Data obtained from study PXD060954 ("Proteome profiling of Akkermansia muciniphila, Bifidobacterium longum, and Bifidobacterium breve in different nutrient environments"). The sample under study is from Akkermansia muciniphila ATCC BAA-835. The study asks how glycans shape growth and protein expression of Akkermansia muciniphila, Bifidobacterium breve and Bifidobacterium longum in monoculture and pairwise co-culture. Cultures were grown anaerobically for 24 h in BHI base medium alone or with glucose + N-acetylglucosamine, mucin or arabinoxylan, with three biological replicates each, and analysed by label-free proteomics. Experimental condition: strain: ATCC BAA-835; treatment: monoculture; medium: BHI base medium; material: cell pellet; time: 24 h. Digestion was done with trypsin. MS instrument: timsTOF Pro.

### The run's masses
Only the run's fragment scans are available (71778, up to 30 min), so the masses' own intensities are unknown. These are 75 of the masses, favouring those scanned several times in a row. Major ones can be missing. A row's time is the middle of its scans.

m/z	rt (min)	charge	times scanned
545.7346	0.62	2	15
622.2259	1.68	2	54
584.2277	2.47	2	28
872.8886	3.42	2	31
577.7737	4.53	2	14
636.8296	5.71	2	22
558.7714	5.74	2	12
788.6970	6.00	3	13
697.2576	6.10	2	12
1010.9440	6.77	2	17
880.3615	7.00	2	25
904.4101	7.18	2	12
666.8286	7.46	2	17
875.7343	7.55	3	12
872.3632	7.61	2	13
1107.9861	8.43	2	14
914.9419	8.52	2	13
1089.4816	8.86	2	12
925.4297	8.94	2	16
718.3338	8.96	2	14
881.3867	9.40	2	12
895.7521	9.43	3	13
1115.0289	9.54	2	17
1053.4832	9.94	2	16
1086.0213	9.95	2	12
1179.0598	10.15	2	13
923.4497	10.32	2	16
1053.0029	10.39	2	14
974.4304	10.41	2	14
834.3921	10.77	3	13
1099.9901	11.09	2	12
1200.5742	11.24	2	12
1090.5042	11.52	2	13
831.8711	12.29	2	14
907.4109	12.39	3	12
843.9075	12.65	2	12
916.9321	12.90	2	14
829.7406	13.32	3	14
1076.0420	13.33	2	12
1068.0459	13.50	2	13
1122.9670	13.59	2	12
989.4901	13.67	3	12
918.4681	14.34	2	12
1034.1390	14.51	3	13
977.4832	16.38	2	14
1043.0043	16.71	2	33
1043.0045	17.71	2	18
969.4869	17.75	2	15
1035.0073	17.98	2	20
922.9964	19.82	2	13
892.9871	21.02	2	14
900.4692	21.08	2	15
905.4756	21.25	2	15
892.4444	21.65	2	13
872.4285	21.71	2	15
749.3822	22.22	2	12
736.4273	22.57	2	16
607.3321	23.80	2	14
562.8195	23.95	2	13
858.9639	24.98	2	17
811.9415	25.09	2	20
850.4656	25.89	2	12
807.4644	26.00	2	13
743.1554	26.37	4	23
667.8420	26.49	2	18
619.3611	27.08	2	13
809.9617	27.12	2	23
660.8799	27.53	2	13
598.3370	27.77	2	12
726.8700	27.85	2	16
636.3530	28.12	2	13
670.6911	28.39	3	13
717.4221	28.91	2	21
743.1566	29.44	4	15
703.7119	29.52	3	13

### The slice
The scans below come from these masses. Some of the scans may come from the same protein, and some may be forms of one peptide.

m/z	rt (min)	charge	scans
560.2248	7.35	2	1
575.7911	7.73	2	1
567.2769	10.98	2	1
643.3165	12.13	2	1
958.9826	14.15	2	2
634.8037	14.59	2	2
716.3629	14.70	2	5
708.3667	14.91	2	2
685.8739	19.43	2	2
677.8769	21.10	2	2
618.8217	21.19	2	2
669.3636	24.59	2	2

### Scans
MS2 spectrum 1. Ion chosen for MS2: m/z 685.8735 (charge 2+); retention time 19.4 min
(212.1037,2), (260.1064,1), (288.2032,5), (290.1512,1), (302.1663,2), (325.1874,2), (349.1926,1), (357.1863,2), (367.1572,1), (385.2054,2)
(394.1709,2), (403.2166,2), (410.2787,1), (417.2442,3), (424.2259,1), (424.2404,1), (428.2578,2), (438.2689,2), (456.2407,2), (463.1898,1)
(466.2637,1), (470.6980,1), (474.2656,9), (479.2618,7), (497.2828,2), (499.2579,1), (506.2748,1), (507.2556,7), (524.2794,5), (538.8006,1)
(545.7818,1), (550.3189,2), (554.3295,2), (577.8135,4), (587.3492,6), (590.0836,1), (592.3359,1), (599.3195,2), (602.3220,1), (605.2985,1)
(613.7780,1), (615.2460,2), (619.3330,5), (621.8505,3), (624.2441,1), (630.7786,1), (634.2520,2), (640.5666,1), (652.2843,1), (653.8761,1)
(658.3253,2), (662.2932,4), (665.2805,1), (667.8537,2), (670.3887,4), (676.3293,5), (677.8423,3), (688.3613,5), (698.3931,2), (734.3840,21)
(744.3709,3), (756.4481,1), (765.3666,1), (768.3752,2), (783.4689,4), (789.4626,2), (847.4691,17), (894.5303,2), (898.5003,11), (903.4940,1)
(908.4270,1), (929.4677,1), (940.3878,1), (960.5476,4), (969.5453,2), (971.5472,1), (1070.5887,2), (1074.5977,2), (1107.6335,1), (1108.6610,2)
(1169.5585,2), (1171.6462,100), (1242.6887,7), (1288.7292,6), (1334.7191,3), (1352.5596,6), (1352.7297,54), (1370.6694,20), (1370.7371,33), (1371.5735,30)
Peaks accounted for: {"y2 +IR": 288.20, "y3 +E": 417.24, "y4 +G": 474.27, "y5 +I": 587.35, "y6 +M[Oxidation]": 734.38, "y7 +I": 847.47, "y7^2": 424.24, "y8 +I": 960.55, "y9 +N": 1074.60, "y10 +P": 1171.65, "y11 +A": 1242.69, "y11^2": 621.85, "b5": 524.28, "y6-CH4SO": 670.39, "y7-CH4SO": 783.47, "y10-NH3^2": 577.81, "b4-NH3": 394.17, "b5-H2O": 506.27, "b5-NH3": 507.26, "precursor-CH4SO^2": 653.88, "precursor": 1370.74, "int PN": 212.10, "int PNI": 325.19, "int PNII": 438.27, "int PNIIM[Oxidation]I": 698.39}
Putative peptide: QAPNIIM[Oxidation]IGEIR (prob. 99%)

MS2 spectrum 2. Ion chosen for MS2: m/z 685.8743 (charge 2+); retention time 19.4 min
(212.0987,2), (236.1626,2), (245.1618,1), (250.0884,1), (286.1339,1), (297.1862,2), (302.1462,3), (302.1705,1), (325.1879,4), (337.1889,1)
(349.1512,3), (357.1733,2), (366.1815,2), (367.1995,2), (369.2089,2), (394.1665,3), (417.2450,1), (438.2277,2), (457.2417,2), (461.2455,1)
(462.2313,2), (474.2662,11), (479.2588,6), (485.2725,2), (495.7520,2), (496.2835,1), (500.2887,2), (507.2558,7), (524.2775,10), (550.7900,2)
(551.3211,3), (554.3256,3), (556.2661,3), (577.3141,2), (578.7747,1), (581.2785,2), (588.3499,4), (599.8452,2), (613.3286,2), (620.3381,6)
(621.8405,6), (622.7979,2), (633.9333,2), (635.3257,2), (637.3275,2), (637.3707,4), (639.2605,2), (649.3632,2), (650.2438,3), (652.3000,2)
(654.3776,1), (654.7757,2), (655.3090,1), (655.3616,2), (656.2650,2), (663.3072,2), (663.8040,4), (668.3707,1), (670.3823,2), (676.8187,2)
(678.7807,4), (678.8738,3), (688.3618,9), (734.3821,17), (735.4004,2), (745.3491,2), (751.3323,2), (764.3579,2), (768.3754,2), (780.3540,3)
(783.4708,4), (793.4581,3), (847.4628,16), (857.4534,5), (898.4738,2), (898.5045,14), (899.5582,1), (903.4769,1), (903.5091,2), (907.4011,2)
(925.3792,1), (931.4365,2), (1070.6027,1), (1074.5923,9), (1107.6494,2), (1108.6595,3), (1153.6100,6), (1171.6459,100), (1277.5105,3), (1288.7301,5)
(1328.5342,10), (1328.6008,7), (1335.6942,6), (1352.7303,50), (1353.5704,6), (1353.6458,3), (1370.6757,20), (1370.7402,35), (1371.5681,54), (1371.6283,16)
The same precursor as scan 1 and at about the same time. The peaks in common include that scan's b5, y3, y4, y6, y7, y9, y10 and y11^2.
Peaks accounted for: {"y3 +EIR": 417.25, "y4 +G": 474.27, "y6 +M[Oxidation]I": 734.38, "y7 +I": 847.46, "y9 +NI": 1074.59, "y10 +P": 1171.65, "y11^2 +A": 621.84, "b5": 524.28, "b6 +I": 637.37, "y4-NH3": 457.24, "y6-CH4SO": 670.38, "y7-CH4SO": 783.47, "y10-CH4SO": 1107.65, "y10-H2O^2": 577.31, "y11-NH3^2": 613.33, "b4-NH3": 394.17, "b5-NH3": 507.26, "b6-NH3": 620.34, "a5": 496.28, "precursor": 1370.74, "int PNI": 325.19}
Putative peptide: QAPNIIM[Oxidation]IGEIR (prob. 99%)

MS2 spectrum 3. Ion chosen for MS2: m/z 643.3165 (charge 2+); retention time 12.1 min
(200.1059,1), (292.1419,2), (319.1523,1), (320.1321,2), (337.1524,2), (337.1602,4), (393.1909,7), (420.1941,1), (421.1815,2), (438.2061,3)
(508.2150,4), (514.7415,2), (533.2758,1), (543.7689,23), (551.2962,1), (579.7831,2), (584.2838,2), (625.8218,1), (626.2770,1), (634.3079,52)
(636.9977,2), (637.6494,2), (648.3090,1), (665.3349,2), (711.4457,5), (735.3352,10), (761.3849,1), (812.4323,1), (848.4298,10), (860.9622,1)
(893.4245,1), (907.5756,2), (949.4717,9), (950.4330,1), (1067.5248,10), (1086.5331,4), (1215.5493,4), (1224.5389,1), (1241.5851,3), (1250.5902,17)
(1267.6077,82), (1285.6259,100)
Peaks accounted for: {"y3 +MSR": 393.19, "y4 +D": 508.22, "y6 +NI": 735.34, "y7 +L": 848.43, "y8 +T": 949.47, "y9 +H": 1086.53, "y9^2": 543.77, "b2 +QA": 200.11, "b3 +H": 337.16, "b4 +T": 438.21, "b5 +L": 551.30, "b6 +N": 665.33, "b3-H2O": 319.15, "b3-NH3": 320.13, "b4-H2O": 420.19, "b4-NH3": 421.18, "b5-H2O": 533.28, "b6-NH3": 648.31, "b7-NH3": 761.38, "precursor-H2O^2": 634.31, "precursor": 1285.63}
Putative peptide: QAHTLNIDMSR (prob. 99%)

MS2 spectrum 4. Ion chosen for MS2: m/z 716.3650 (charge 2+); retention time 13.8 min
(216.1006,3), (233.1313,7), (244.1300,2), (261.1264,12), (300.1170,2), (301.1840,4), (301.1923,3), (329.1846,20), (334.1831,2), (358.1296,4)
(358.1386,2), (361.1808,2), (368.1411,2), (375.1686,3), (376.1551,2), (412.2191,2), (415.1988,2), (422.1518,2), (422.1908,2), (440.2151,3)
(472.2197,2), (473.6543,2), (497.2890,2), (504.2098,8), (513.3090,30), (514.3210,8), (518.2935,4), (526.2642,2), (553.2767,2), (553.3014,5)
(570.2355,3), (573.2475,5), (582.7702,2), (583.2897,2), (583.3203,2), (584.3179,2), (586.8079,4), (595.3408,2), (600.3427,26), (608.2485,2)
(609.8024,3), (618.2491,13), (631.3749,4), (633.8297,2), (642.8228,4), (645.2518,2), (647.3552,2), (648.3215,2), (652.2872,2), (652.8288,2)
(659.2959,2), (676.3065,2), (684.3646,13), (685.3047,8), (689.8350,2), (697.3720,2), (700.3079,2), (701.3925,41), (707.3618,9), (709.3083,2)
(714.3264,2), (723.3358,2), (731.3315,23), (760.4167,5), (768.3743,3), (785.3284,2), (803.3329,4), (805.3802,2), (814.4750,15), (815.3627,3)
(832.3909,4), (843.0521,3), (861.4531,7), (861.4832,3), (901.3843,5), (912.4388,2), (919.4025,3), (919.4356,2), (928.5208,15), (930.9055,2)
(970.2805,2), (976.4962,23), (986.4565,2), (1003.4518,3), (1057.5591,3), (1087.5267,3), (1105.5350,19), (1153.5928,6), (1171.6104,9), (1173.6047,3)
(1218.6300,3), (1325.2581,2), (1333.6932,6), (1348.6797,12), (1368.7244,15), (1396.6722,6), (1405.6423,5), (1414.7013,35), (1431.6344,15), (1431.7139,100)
Peaks accounted for: {"y4": 513.31, "y5 +S": 600.34, "y6 +T": 701.39, "y7 +L": 814.48, "y8 +N": 928.52, "y9 +E": 1057.56, "y10 +N": 1171.61, "b2 +M[Oxidation]I": 261.13, "b3 +N": 375.17, "b4 +E": 504.21, "b5 +N": 618.25, "b6 +L": 731.33, "b7 +T": 832.39, "b8 +S": 919.40, "y5-NH3": 583.32, "y6-NH3": 684.36, "y10-H2O": 1153.59, "b3-NH3": 358.14, "b4-CH4SO": 440.22, "b7-NH3": 815.36, "a2": 233.13, "precursor-H2O^2": 707.36, "precursor": 1431.71}
Putative peptide: M[Oxidation]INENLTSPQLR (prob. 99%)
Probable second peptide in the scan: SGALEDTELSAVNK/2 at m/z 717.36, with y5 518.29, b6 573.25, y6 631.37, y7 760.42, b8 803.33, y9 976.50, b10 1003.45, y10 1105.54

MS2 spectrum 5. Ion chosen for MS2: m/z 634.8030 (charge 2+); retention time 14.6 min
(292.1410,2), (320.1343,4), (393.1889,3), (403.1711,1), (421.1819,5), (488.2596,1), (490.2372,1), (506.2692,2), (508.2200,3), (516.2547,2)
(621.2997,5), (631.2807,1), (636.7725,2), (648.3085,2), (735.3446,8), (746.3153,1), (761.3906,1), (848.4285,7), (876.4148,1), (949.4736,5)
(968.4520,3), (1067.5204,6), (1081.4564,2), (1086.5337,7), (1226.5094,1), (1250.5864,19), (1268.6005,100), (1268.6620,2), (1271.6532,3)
Against scan 3, this peptide measures about 17.03 Da lighter. Shared peaks include that scan's y3, y4, y6, y7, y8 and y9. Moved by the same mass: scan 3's b3 to 320.13, b4 to 421.18, b6 to 648.31.
Peaks accounted for: {"y3 +MSR": 393.19, "y4 +D": 508.22, "y5 +I": 621.30, "y6 +N": 735.34, "y7 +L": 848.43, "y8 +T": 949.47, "y9 +H": 1086.53, "b3 +[Gln->pyro-Glu]-QAH": 320.13, "b4 +T": 421.18, "b6 +LN": 648.31, "b7 +I": 761.39, "b8 +D": 876.41, "b4-H2O": 403.17, "b5-H2O": 516.25, "b6-NH3": 631.28, "a3": 292.14, "precursor": 1268.60}
Putative peptide: [Gln->pyro-Glu]-QAHTLNIDMSR (prob. 99%)

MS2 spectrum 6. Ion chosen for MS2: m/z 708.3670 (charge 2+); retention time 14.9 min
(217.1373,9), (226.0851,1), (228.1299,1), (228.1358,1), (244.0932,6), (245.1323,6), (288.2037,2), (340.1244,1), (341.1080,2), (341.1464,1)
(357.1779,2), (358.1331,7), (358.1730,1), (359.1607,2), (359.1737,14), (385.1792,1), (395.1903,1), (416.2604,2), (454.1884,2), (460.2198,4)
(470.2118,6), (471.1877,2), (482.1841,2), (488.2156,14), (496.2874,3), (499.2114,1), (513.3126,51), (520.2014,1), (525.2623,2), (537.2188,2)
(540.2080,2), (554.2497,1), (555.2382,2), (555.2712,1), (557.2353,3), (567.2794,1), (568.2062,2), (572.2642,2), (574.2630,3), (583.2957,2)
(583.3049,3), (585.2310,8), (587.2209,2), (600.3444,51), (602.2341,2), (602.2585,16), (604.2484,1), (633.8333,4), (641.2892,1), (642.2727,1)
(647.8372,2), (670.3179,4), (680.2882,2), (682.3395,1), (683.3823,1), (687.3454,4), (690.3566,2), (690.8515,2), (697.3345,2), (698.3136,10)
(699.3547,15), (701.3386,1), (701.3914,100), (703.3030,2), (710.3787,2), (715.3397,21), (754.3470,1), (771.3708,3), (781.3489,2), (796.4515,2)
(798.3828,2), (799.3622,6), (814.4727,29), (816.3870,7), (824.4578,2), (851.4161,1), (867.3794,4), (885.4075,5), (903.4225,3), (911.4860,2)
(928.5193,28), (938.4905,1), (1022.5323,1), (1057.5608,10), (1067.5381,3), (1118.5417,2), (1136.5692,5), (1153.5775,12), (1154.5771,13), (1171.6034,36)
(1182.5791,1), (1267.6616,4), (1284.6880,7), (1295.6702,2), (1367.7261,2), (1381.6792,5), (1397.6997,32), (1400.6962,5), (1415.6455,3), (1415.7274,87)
Relative to scan 4, this peptide measures about 16.00 Da lighter. Shared peaks include that scan's y4, y5, y6, y7, y8, y9 and y10. Shifted by that mass: scan 4's b2 to 245.13, b3 to 359.17, b4 to 488.22, b5 to 602.26, b6 to 715.34.
Peaks accounted for: {"y2 +LR": 288.20, "y3 +Q": 416.26, "y4 +P": 513.31, "y5 +S": 600.34, "y6 +T": 701.39, "y7 +L": 814.47, "y8 +N": 928.52, "y9 +E": 1057.56, "y10 +N": 1171.60, "y11 +I": 1284.69, "b2 +MI": 245.13, "b3 +N": 359.17, "b4 +E": 488.22, "b5 +N": 602.26, "b6 +L": 715.34, "b7 +T": 816.39, "b8 +S": 903.42, "y4-NH3": 496.29, "y6-H2O": 683.38, "y8-NH3": 911.49, "y10-NH3": 1154.58, "y11-NH3": 1267.66, "b4-NH3": 471.19, "b5-NH3": 585.23, "b6-H2O": 697.33, "b6-NH3": 698.31, "b7-H2O": 798.38, "b7-NH3": 799.36, "b8-H2O": 885.41, "a2": 217.14, "a4": 460.22, "a5": 574.26, "a6": 687.35, "precursor": 1415.73, "int IN": 228.14, "int NE": 244.09, "int NEN-H2O": 340.12, "int INE": 357.18, "int NEN": 358.13}
Putative peptide: MINENLTSPQLR (prob. 99%)

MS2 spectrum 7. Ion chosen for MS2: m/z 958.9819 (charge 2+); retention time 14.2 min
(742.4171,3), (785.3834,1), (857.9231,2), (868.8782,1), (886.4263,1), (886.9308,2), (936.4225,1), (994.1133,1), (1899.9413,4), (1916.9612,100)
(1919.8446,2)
Peaks accounted for: {"y6": 742.42, "y14^2": 857.92, "precursor": 1916.96}
Putative peptide: TTTLYAC[Carbamidomethyl]LNHINRPDK (prob. 60%)

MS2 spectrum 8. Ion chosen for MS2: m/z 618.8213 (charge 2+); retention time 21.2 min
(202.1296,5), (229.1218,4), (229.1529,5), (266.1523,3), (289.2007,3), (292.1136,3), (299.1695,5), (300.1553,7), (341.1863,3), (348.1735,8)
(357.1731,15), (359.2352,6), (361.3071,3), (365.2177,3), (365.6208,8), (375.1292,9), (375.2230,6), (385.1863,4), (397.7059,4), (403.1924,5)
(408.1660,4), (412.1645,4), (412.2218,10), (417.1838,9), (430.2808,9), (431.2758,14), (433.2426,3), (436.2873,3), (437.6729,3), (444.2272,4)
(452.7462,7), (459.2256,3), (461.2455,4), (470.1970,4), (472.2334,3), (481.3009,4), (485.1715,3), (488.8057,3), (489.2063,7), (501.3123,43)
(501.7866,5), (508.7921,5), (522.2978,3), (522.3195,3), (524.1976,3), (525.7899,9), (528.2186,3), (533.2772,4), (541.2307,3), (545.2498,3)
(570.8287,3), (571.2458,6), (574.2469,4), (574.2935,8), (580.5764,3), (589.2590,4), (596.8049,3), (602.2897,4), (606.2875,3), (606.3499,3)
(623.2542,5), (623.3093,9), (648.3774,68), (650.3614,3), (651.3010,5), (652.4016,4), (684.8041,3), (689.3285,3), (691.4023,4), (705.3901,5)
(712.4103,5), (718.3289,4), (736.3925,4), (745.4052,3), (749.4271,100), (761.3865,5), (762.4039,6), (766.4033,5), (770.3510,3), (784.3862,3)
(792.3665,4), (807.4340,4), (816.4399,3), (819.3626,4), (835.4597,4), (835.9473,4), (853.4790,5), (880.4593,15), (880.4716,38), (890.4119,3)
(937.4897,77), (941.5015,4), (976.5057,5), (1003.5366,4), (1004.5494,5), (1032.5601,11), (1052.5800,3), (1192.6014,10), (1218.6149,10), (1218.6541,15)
Peaks accounted for: {"y3 +ALR": 359.24, "y4 +A": 430.28, "y5 +A": 501.31, "y6 +F": 648.38, "y7 +T": 749.43, "y7^2": 375.22, "y8 +M": 880.47, "y9 +G": 937.49, "y10^2 +I": 525.79, "b3 +ADI": 300.16, "b4 +G": 357.17, "b6 +MT": 589.26, "y10-H2O": 1032.56, "y11-H2O^2": 574.29, "b6-H2O": 571.25, "b7-H2O": 718.33}
Putative peptide: ADIGMTFAAALR (prob. 99%)

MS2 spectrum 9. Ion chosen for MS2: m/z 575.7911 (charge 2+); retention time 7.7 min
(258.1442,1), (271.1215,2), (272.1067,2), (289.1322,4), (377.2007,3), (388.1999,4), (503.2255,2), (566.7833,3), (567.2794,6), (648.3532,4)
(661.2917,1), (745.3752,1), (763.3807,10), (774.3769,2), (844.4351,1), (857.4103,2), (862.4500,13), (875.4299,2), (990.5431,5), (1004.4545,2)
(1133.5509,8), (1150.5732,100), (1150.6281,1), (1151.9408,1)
Peaks accounted for: {"y3 +TEK": 377.20, "y6 +GTL": 648.35, "y7 +D": 763.38, "y8 +V": 862.45, "y9 +K": 990.54, "b2 +C[Carbamidomethyl]K": 289.13, "b3 +V": 388.20, "b4 +D": 503.23, "b6 +GT": 661.29, "b7 +L": 774.38, "b8 +T": 875.43, "y2-H2O": 258.14, "y7-H2O": 745.38, "y8-H2O": 844.44, "b2-H2O": 271.12, "b2-NH3": 272.11, "b8-H2O": 857.41, "precursor-H2O^2": 566.78, "precursor-NH3^2": 567.28, "precursor": 1150.57}
Putative peptide: C[Carbamidomethyl]KVDGTLTEK (prob. 99%)

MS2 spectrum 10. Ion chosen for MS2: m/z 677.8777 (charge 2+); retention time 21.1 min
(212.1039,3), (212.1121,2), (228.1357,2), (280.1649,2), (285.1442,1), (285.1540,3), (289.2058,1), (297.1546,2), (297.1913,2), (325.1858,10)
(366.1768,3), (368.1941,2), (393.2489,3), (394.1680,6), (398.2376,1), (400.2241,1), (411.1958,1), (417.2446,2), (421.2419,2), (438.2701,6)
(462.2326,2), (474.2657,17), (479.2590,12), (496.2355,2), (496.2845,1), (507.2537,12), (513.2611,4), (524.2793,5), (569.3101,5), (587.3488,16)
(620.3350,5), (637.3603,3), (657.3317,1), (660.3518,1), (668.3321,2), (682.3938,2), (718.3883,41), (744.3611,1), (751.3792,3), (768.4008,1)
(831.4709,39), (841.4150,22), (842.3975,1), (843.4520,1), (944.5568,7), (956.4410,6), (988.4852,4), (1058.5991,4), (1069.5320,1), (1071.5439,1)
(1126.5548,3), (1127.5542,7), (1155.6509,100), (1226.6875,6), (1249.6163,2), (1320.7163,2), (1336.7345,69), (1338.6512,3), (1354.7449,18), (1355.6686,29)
Against scan 1, this peptide measures about 15.99 Da lighter. The peaks in common include scan 1's b5, y3, y4 and y5. Moved by the same mass: scan 1's y6 to 718.39, y7 to 831.47, y8 to 944.56, y9 to 1058.60, y10 to 1155.65.
Peaks accounted for: {"y3 +EIR": 417.24, "y4 +G": 474.27, "y5 +I": 587.35, "y6 +M": 718.39, "y7 +I": 831.47, "y8 +I": 944.56, "y9 +N": 1058.60, "y10 +P": 1155.65, "y11 +A": 1226.69, "b3 +QAP": 297.15, "b4 +N": 411.20, "b5 +I": 524.28, "b6 +I": 637.36, "b7 +M": 768.40, "b4-NH3": 394.17, "b5-NH3": 507.25, "b6-NH3": 620.34, "b7-NH3": 751.38, "a5": 496.28, "precursor": 1354.74, "int PN": 212.10, "int NI": 228.14, "int PNI": 325.19, "int PNII": 438.27, "int PNIIM": 569.31, "int PNIIMI": 682.39}
Putative peptide: QAPNIIMIGEIR (prob. 99%)

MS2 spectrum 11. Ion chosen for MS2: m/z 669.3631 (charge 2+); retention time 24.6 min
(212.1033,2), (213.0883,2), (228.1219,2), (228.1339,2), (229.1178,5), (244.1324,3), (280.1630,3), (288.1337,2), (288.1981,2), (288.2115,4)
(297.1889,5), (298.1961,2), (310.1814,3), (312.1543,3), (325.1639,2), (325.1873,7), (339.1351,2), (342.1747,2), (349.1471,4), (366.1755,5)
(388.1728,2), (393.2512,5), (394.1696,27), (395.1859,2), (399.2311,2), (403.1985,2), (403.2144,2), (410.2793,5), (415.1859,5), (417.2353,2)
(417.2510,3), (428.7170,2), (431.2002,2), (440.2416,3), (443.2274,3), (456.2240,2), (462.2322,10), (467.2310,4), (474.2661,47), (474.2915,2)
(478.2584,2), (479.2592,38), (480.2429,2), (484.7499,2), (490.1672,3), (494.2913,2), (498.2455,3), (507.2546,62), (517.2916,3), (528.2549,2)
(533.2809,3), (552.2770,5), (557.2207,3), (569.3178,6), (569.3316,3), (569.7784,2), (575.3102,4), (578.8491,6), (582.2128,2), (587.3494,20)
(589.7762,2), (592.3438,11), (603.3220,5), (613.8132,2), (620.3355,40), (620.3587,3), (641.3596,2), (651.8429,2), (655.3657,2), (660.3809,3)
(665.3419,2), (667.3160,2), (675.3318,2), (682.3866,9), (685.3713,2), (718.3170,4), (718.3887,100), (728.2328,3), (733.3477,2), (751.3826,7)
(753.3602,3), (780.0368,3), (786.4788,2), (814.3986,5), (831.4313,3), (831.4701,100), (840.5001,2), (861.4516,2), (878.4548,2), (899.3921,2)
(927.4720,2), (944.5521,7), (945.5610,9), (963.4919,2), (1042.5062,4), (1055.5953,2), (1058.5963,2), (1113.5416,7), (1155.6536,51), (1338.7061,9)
Against scan 10, this peptide measures about 17.03 Da lighter. The peaks in common include scan 10's y3, y4, y5, y6, y7, y8, y9 and y10. Moved by the same mass: scan 10's b4 to 394.17, b5 to 507.25, b6 to 620.34, b7 to 751.38.
Peaks accounted for: {"y2 +IR": 288.20, "y3 +E": 417.25, "y4 +G": 474.27, "y5 +I": 587.35, "y6 +M": 718.39, "y7 +I": 831.47, "y8 +I": 944.55, "y9 +N": 1058.60, "y10 +P": 1155.65, "b4": 394.17, "b5 +I": 507.25, "b6 +I": 620.34, "b7 +M": 751.38, "y3-H2O": 399.23, "y5-H2O": 569.33, "a4": 366.18, "a5": 479.26, "a6": 592.34, "int PN": 212.10, "int NI": 228.13, "int PNI": 325.19}
Putative peptide: [Gln->pyro-Glu]-QAPNIIMIGEIR (prob. 99%)

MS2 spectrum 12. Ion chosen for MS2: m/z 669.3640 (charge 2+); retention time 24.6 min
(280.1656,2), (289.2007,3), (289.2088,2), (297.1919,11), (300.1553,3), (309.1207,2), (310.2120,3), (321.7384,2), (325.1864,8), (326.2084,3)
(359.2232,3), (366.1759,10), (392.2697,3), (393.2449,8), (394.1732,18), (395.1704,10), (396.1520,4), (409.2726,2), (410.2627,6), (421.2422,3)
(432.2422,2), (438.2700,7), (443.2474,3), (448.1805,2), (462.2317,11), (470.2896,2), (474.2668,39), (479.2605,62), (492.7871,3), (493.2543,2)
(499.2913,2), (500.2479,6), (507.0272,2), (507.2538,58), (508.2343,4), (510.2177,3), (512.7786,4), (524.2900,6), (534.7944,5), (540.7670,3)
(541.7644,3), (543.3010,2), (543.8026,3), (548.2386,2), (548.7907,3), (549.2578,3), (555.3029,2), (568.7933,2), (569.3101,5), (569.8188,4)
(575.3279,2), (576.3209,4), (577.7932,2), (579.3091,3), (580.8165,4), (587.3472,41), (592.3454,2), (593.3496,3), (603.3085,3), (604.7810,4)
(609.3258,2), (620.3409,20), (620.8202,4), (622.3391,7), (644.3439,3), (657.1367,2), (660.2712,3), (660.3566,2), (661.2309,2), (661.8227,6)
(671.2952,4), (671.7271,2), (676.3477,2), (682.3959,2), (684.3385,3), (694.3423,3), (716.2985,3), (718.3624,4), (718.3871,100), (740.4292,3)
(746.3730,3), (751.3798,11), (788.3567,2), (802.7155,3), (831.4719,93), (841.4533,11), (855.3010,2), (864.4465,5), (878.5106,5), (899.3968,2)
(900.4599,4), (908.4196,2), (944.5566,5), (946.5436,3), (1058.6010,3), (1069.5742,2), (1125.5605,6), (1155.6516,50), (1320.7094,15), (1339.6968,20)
The same precursor as scan 11 and at about the same time. Recurring here: scan 11's b7, y4, y5, y6, y7, y8, y9 and y10.
Peaks accounted for: {"y4": 474.27, "y5 +I": 587.35, "y6 +M": 718.39, "y7 +I": 831.47, "y8 +I": 944.56, "y9 +N": 1058.60, "y10 +P": 1155.65, "b4": 394.17, "b5 +I": 507.25, "b6 +I": 620.34, "b7 +M": 751.38, "y10-NH3^2": 569.82, "b6-NH3": 603.31, "a4": 366.18, "a5": 479.26, "a6": 592.35, "precursor-H2O^2": 660.36, "int IGE": 300.16, "int PNI": 325.19, "int PNII": 438.27, "int PNIIM": 569.31, "int PNIIMI": 682.40}
Putative peptide: [Gln->pyro-Glu]-QAPNIIMIGEIR (prob. 99%)

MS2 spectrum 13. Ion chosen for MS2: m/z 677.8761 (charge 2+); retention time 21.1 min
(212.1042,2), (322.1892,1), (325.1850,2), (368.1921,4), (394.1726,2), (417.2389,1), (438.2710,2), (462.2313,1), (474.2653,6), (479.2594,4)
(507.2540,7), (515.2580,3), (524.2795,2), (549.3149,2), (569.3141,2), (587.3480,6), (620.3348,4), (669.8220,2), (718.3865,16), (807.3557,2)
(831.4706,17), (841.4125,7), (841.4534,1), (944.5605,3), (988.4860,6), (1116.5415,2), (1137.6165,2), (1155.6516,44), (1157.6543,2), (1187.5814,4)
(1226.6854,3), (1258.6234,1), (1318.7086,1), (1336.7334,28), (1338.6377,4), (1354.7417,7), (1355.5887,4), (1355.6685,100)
Same precursor as scan 10 and at about the same time. Shared peaks include scan 10's y3, y4, y5, y6, y7, y8, y10 and y11.
Peaks accounted for: {"y3 +EIR": 417.24, "y4 +G": 474.27, "y5 +I": 587.35, "y6 +M": 718.39, "y7 +I": 831.47, "y8 +I": 944.56, "y10 +PN": 1155.65, "y11 +A": 1226.69, "b5": 524.28, "b4-NH3": 394.17, "b5-NH3": 507.25, "b6-NH3": 620.33, "precursor": 1354.74, "int PNI": 325.19, "int PNII": 438.27}
Putative peptide: QAPNIIMIGEIR (prob. 99%)

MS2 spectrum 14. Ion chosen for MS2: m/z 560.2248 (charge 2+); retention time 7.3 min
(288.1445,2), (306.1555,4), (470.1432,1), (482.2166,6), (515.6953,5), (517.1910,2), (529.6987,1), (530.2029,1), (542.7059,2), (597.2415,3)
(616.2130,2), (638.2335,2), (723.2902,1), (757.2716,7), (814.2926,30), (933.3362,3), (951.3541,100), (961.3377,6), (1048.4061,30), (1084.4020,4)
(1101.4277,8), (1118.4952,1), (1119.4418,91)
Peaks accounted for: {"y3 +FC[Carbamidomethyl]R": 482.22, "y4 +D": 597.24, "y5 +C[Carbamidomethyl]": 757.27, "y6 +G": 814.29, "y7 +H": 951.35, "y8 +P": 1048.41, "b3 +APH": 306.16, "b6 +GC[Carbamidomethyl]D": 638.23, "y7-H2O": 933.34, "b3-H2O": 288.14, "precursor": 1119.44, "int HGC[Carbamidomethyl]D": 470.14}
Putative peptide: APHGC[Carbamidomethyl]DFC[Carbamidomethyl]R (prob. 99%)

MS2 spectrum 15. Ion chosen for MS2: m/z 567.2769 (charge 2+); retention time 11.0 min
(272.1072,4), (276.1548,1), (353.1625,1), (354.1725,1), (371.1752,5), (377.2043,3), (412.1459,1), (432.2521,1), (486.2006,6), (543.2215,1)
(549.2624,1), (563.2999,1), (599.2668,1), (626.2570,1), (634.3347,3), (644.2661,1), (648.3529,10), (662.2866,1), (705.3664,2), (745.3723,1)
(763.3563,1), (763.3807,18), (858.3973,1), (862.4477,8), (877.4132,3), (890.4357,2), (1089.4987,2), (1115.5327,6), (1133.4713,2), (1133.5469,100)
Compared with scan 9, this peptide measures about 17.03 Da lighter. Recurring here: that scan's y3, y6, y7 and y8. Shifted by that mass: that scan's b2 to 272.11, b3 to 371.18, b4 to 486.20, b6 to 644.27, b8 to 858.40.
Peaks accounted for: {"y2 +EK": 276.15, "y3 +T": 377.20, "y6 +GTL": 648.35, "y7 +D": 763.38, "y8 +V": 862.45, "b2 +C[Pyro-carbamidomethyl]K": 272.11, "b3 +V": 371.18, "b4 +D": 486.20, "b5 +G": 543.22, "b6 +T": 644.27, "b8 +LT": 858.40, "y7-H2O": 745.37, "b3-H2O": 353.16, "b6-H2O": 626.26, "precursor": 1133.55}
Putative peptide: C[Pyro-carbamidomethyl]KVDGTLTEK (prob. 75%)

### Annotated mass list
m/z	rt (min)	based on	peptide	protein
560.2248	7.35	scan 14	APHGC[Carbamidomethyl]DFC[Carbamidomethyl]R	Type II secretion system protein E (B2ULL9)
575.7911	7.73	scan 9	C[Carbamidomethyl]KVDGTLTEK	Type II secretion system protein E (B2ULL9)
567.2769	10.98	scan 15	C[Pyro-carbamidomethyl]KVDGTLTEK (uncertain)	Type II secretion system protein E (B2ULL9), if the peptide is right
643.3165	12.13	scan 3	QAHTLNIDMSR	Type II secretion system protein E (B2ULL9)
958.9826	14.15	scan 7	TTTLYAC[Carbamidomethyl]LNHINRPDK (uncertain)	Type II secretion system protein E (B2ULL9), if the peptide is right
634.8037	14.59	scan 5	[Gln->pyro-Glu]-QAHTLNIDMSR	Type II secretion system protein E (B2ULL9)
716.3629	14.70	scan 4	M[Oxidation]INENLTSPQLR	Type II secretion system protein E (B2ULL9)
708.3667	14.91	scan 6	MINENLTSPQLR	Type II secretion system protein E (B2ULL9)
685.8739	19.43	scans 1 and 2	QAPNIIM[Oxidation]IGEIR	Type II secretion system protein E (B2ULL9)
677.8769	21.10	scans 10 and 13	QAPNIIMIGEIR	Type II secretion system protein E (B2ULL9)
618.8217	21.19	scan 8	ADIGMTFAAALR	Type II secretion system protein E (B2ULL9)
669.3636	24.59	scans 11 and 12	[Gln->pyro-Glu]-QAPNIIMIGEIR	Type II secretion system protein E (B2ULL9)

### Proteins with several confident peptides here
- Scans 1, 2, 3, 4, 5, 6, 8, 9, 10, 11, 12, 13 and 14: 6 peptides of Type II secretion system protein E (Amuc_1586, B2ULL9). These scans cover residues 347-358, 363-374, 438-458, 466-474 and 497-508 of its 546 residues. Scans 7 and 15 may belong here too.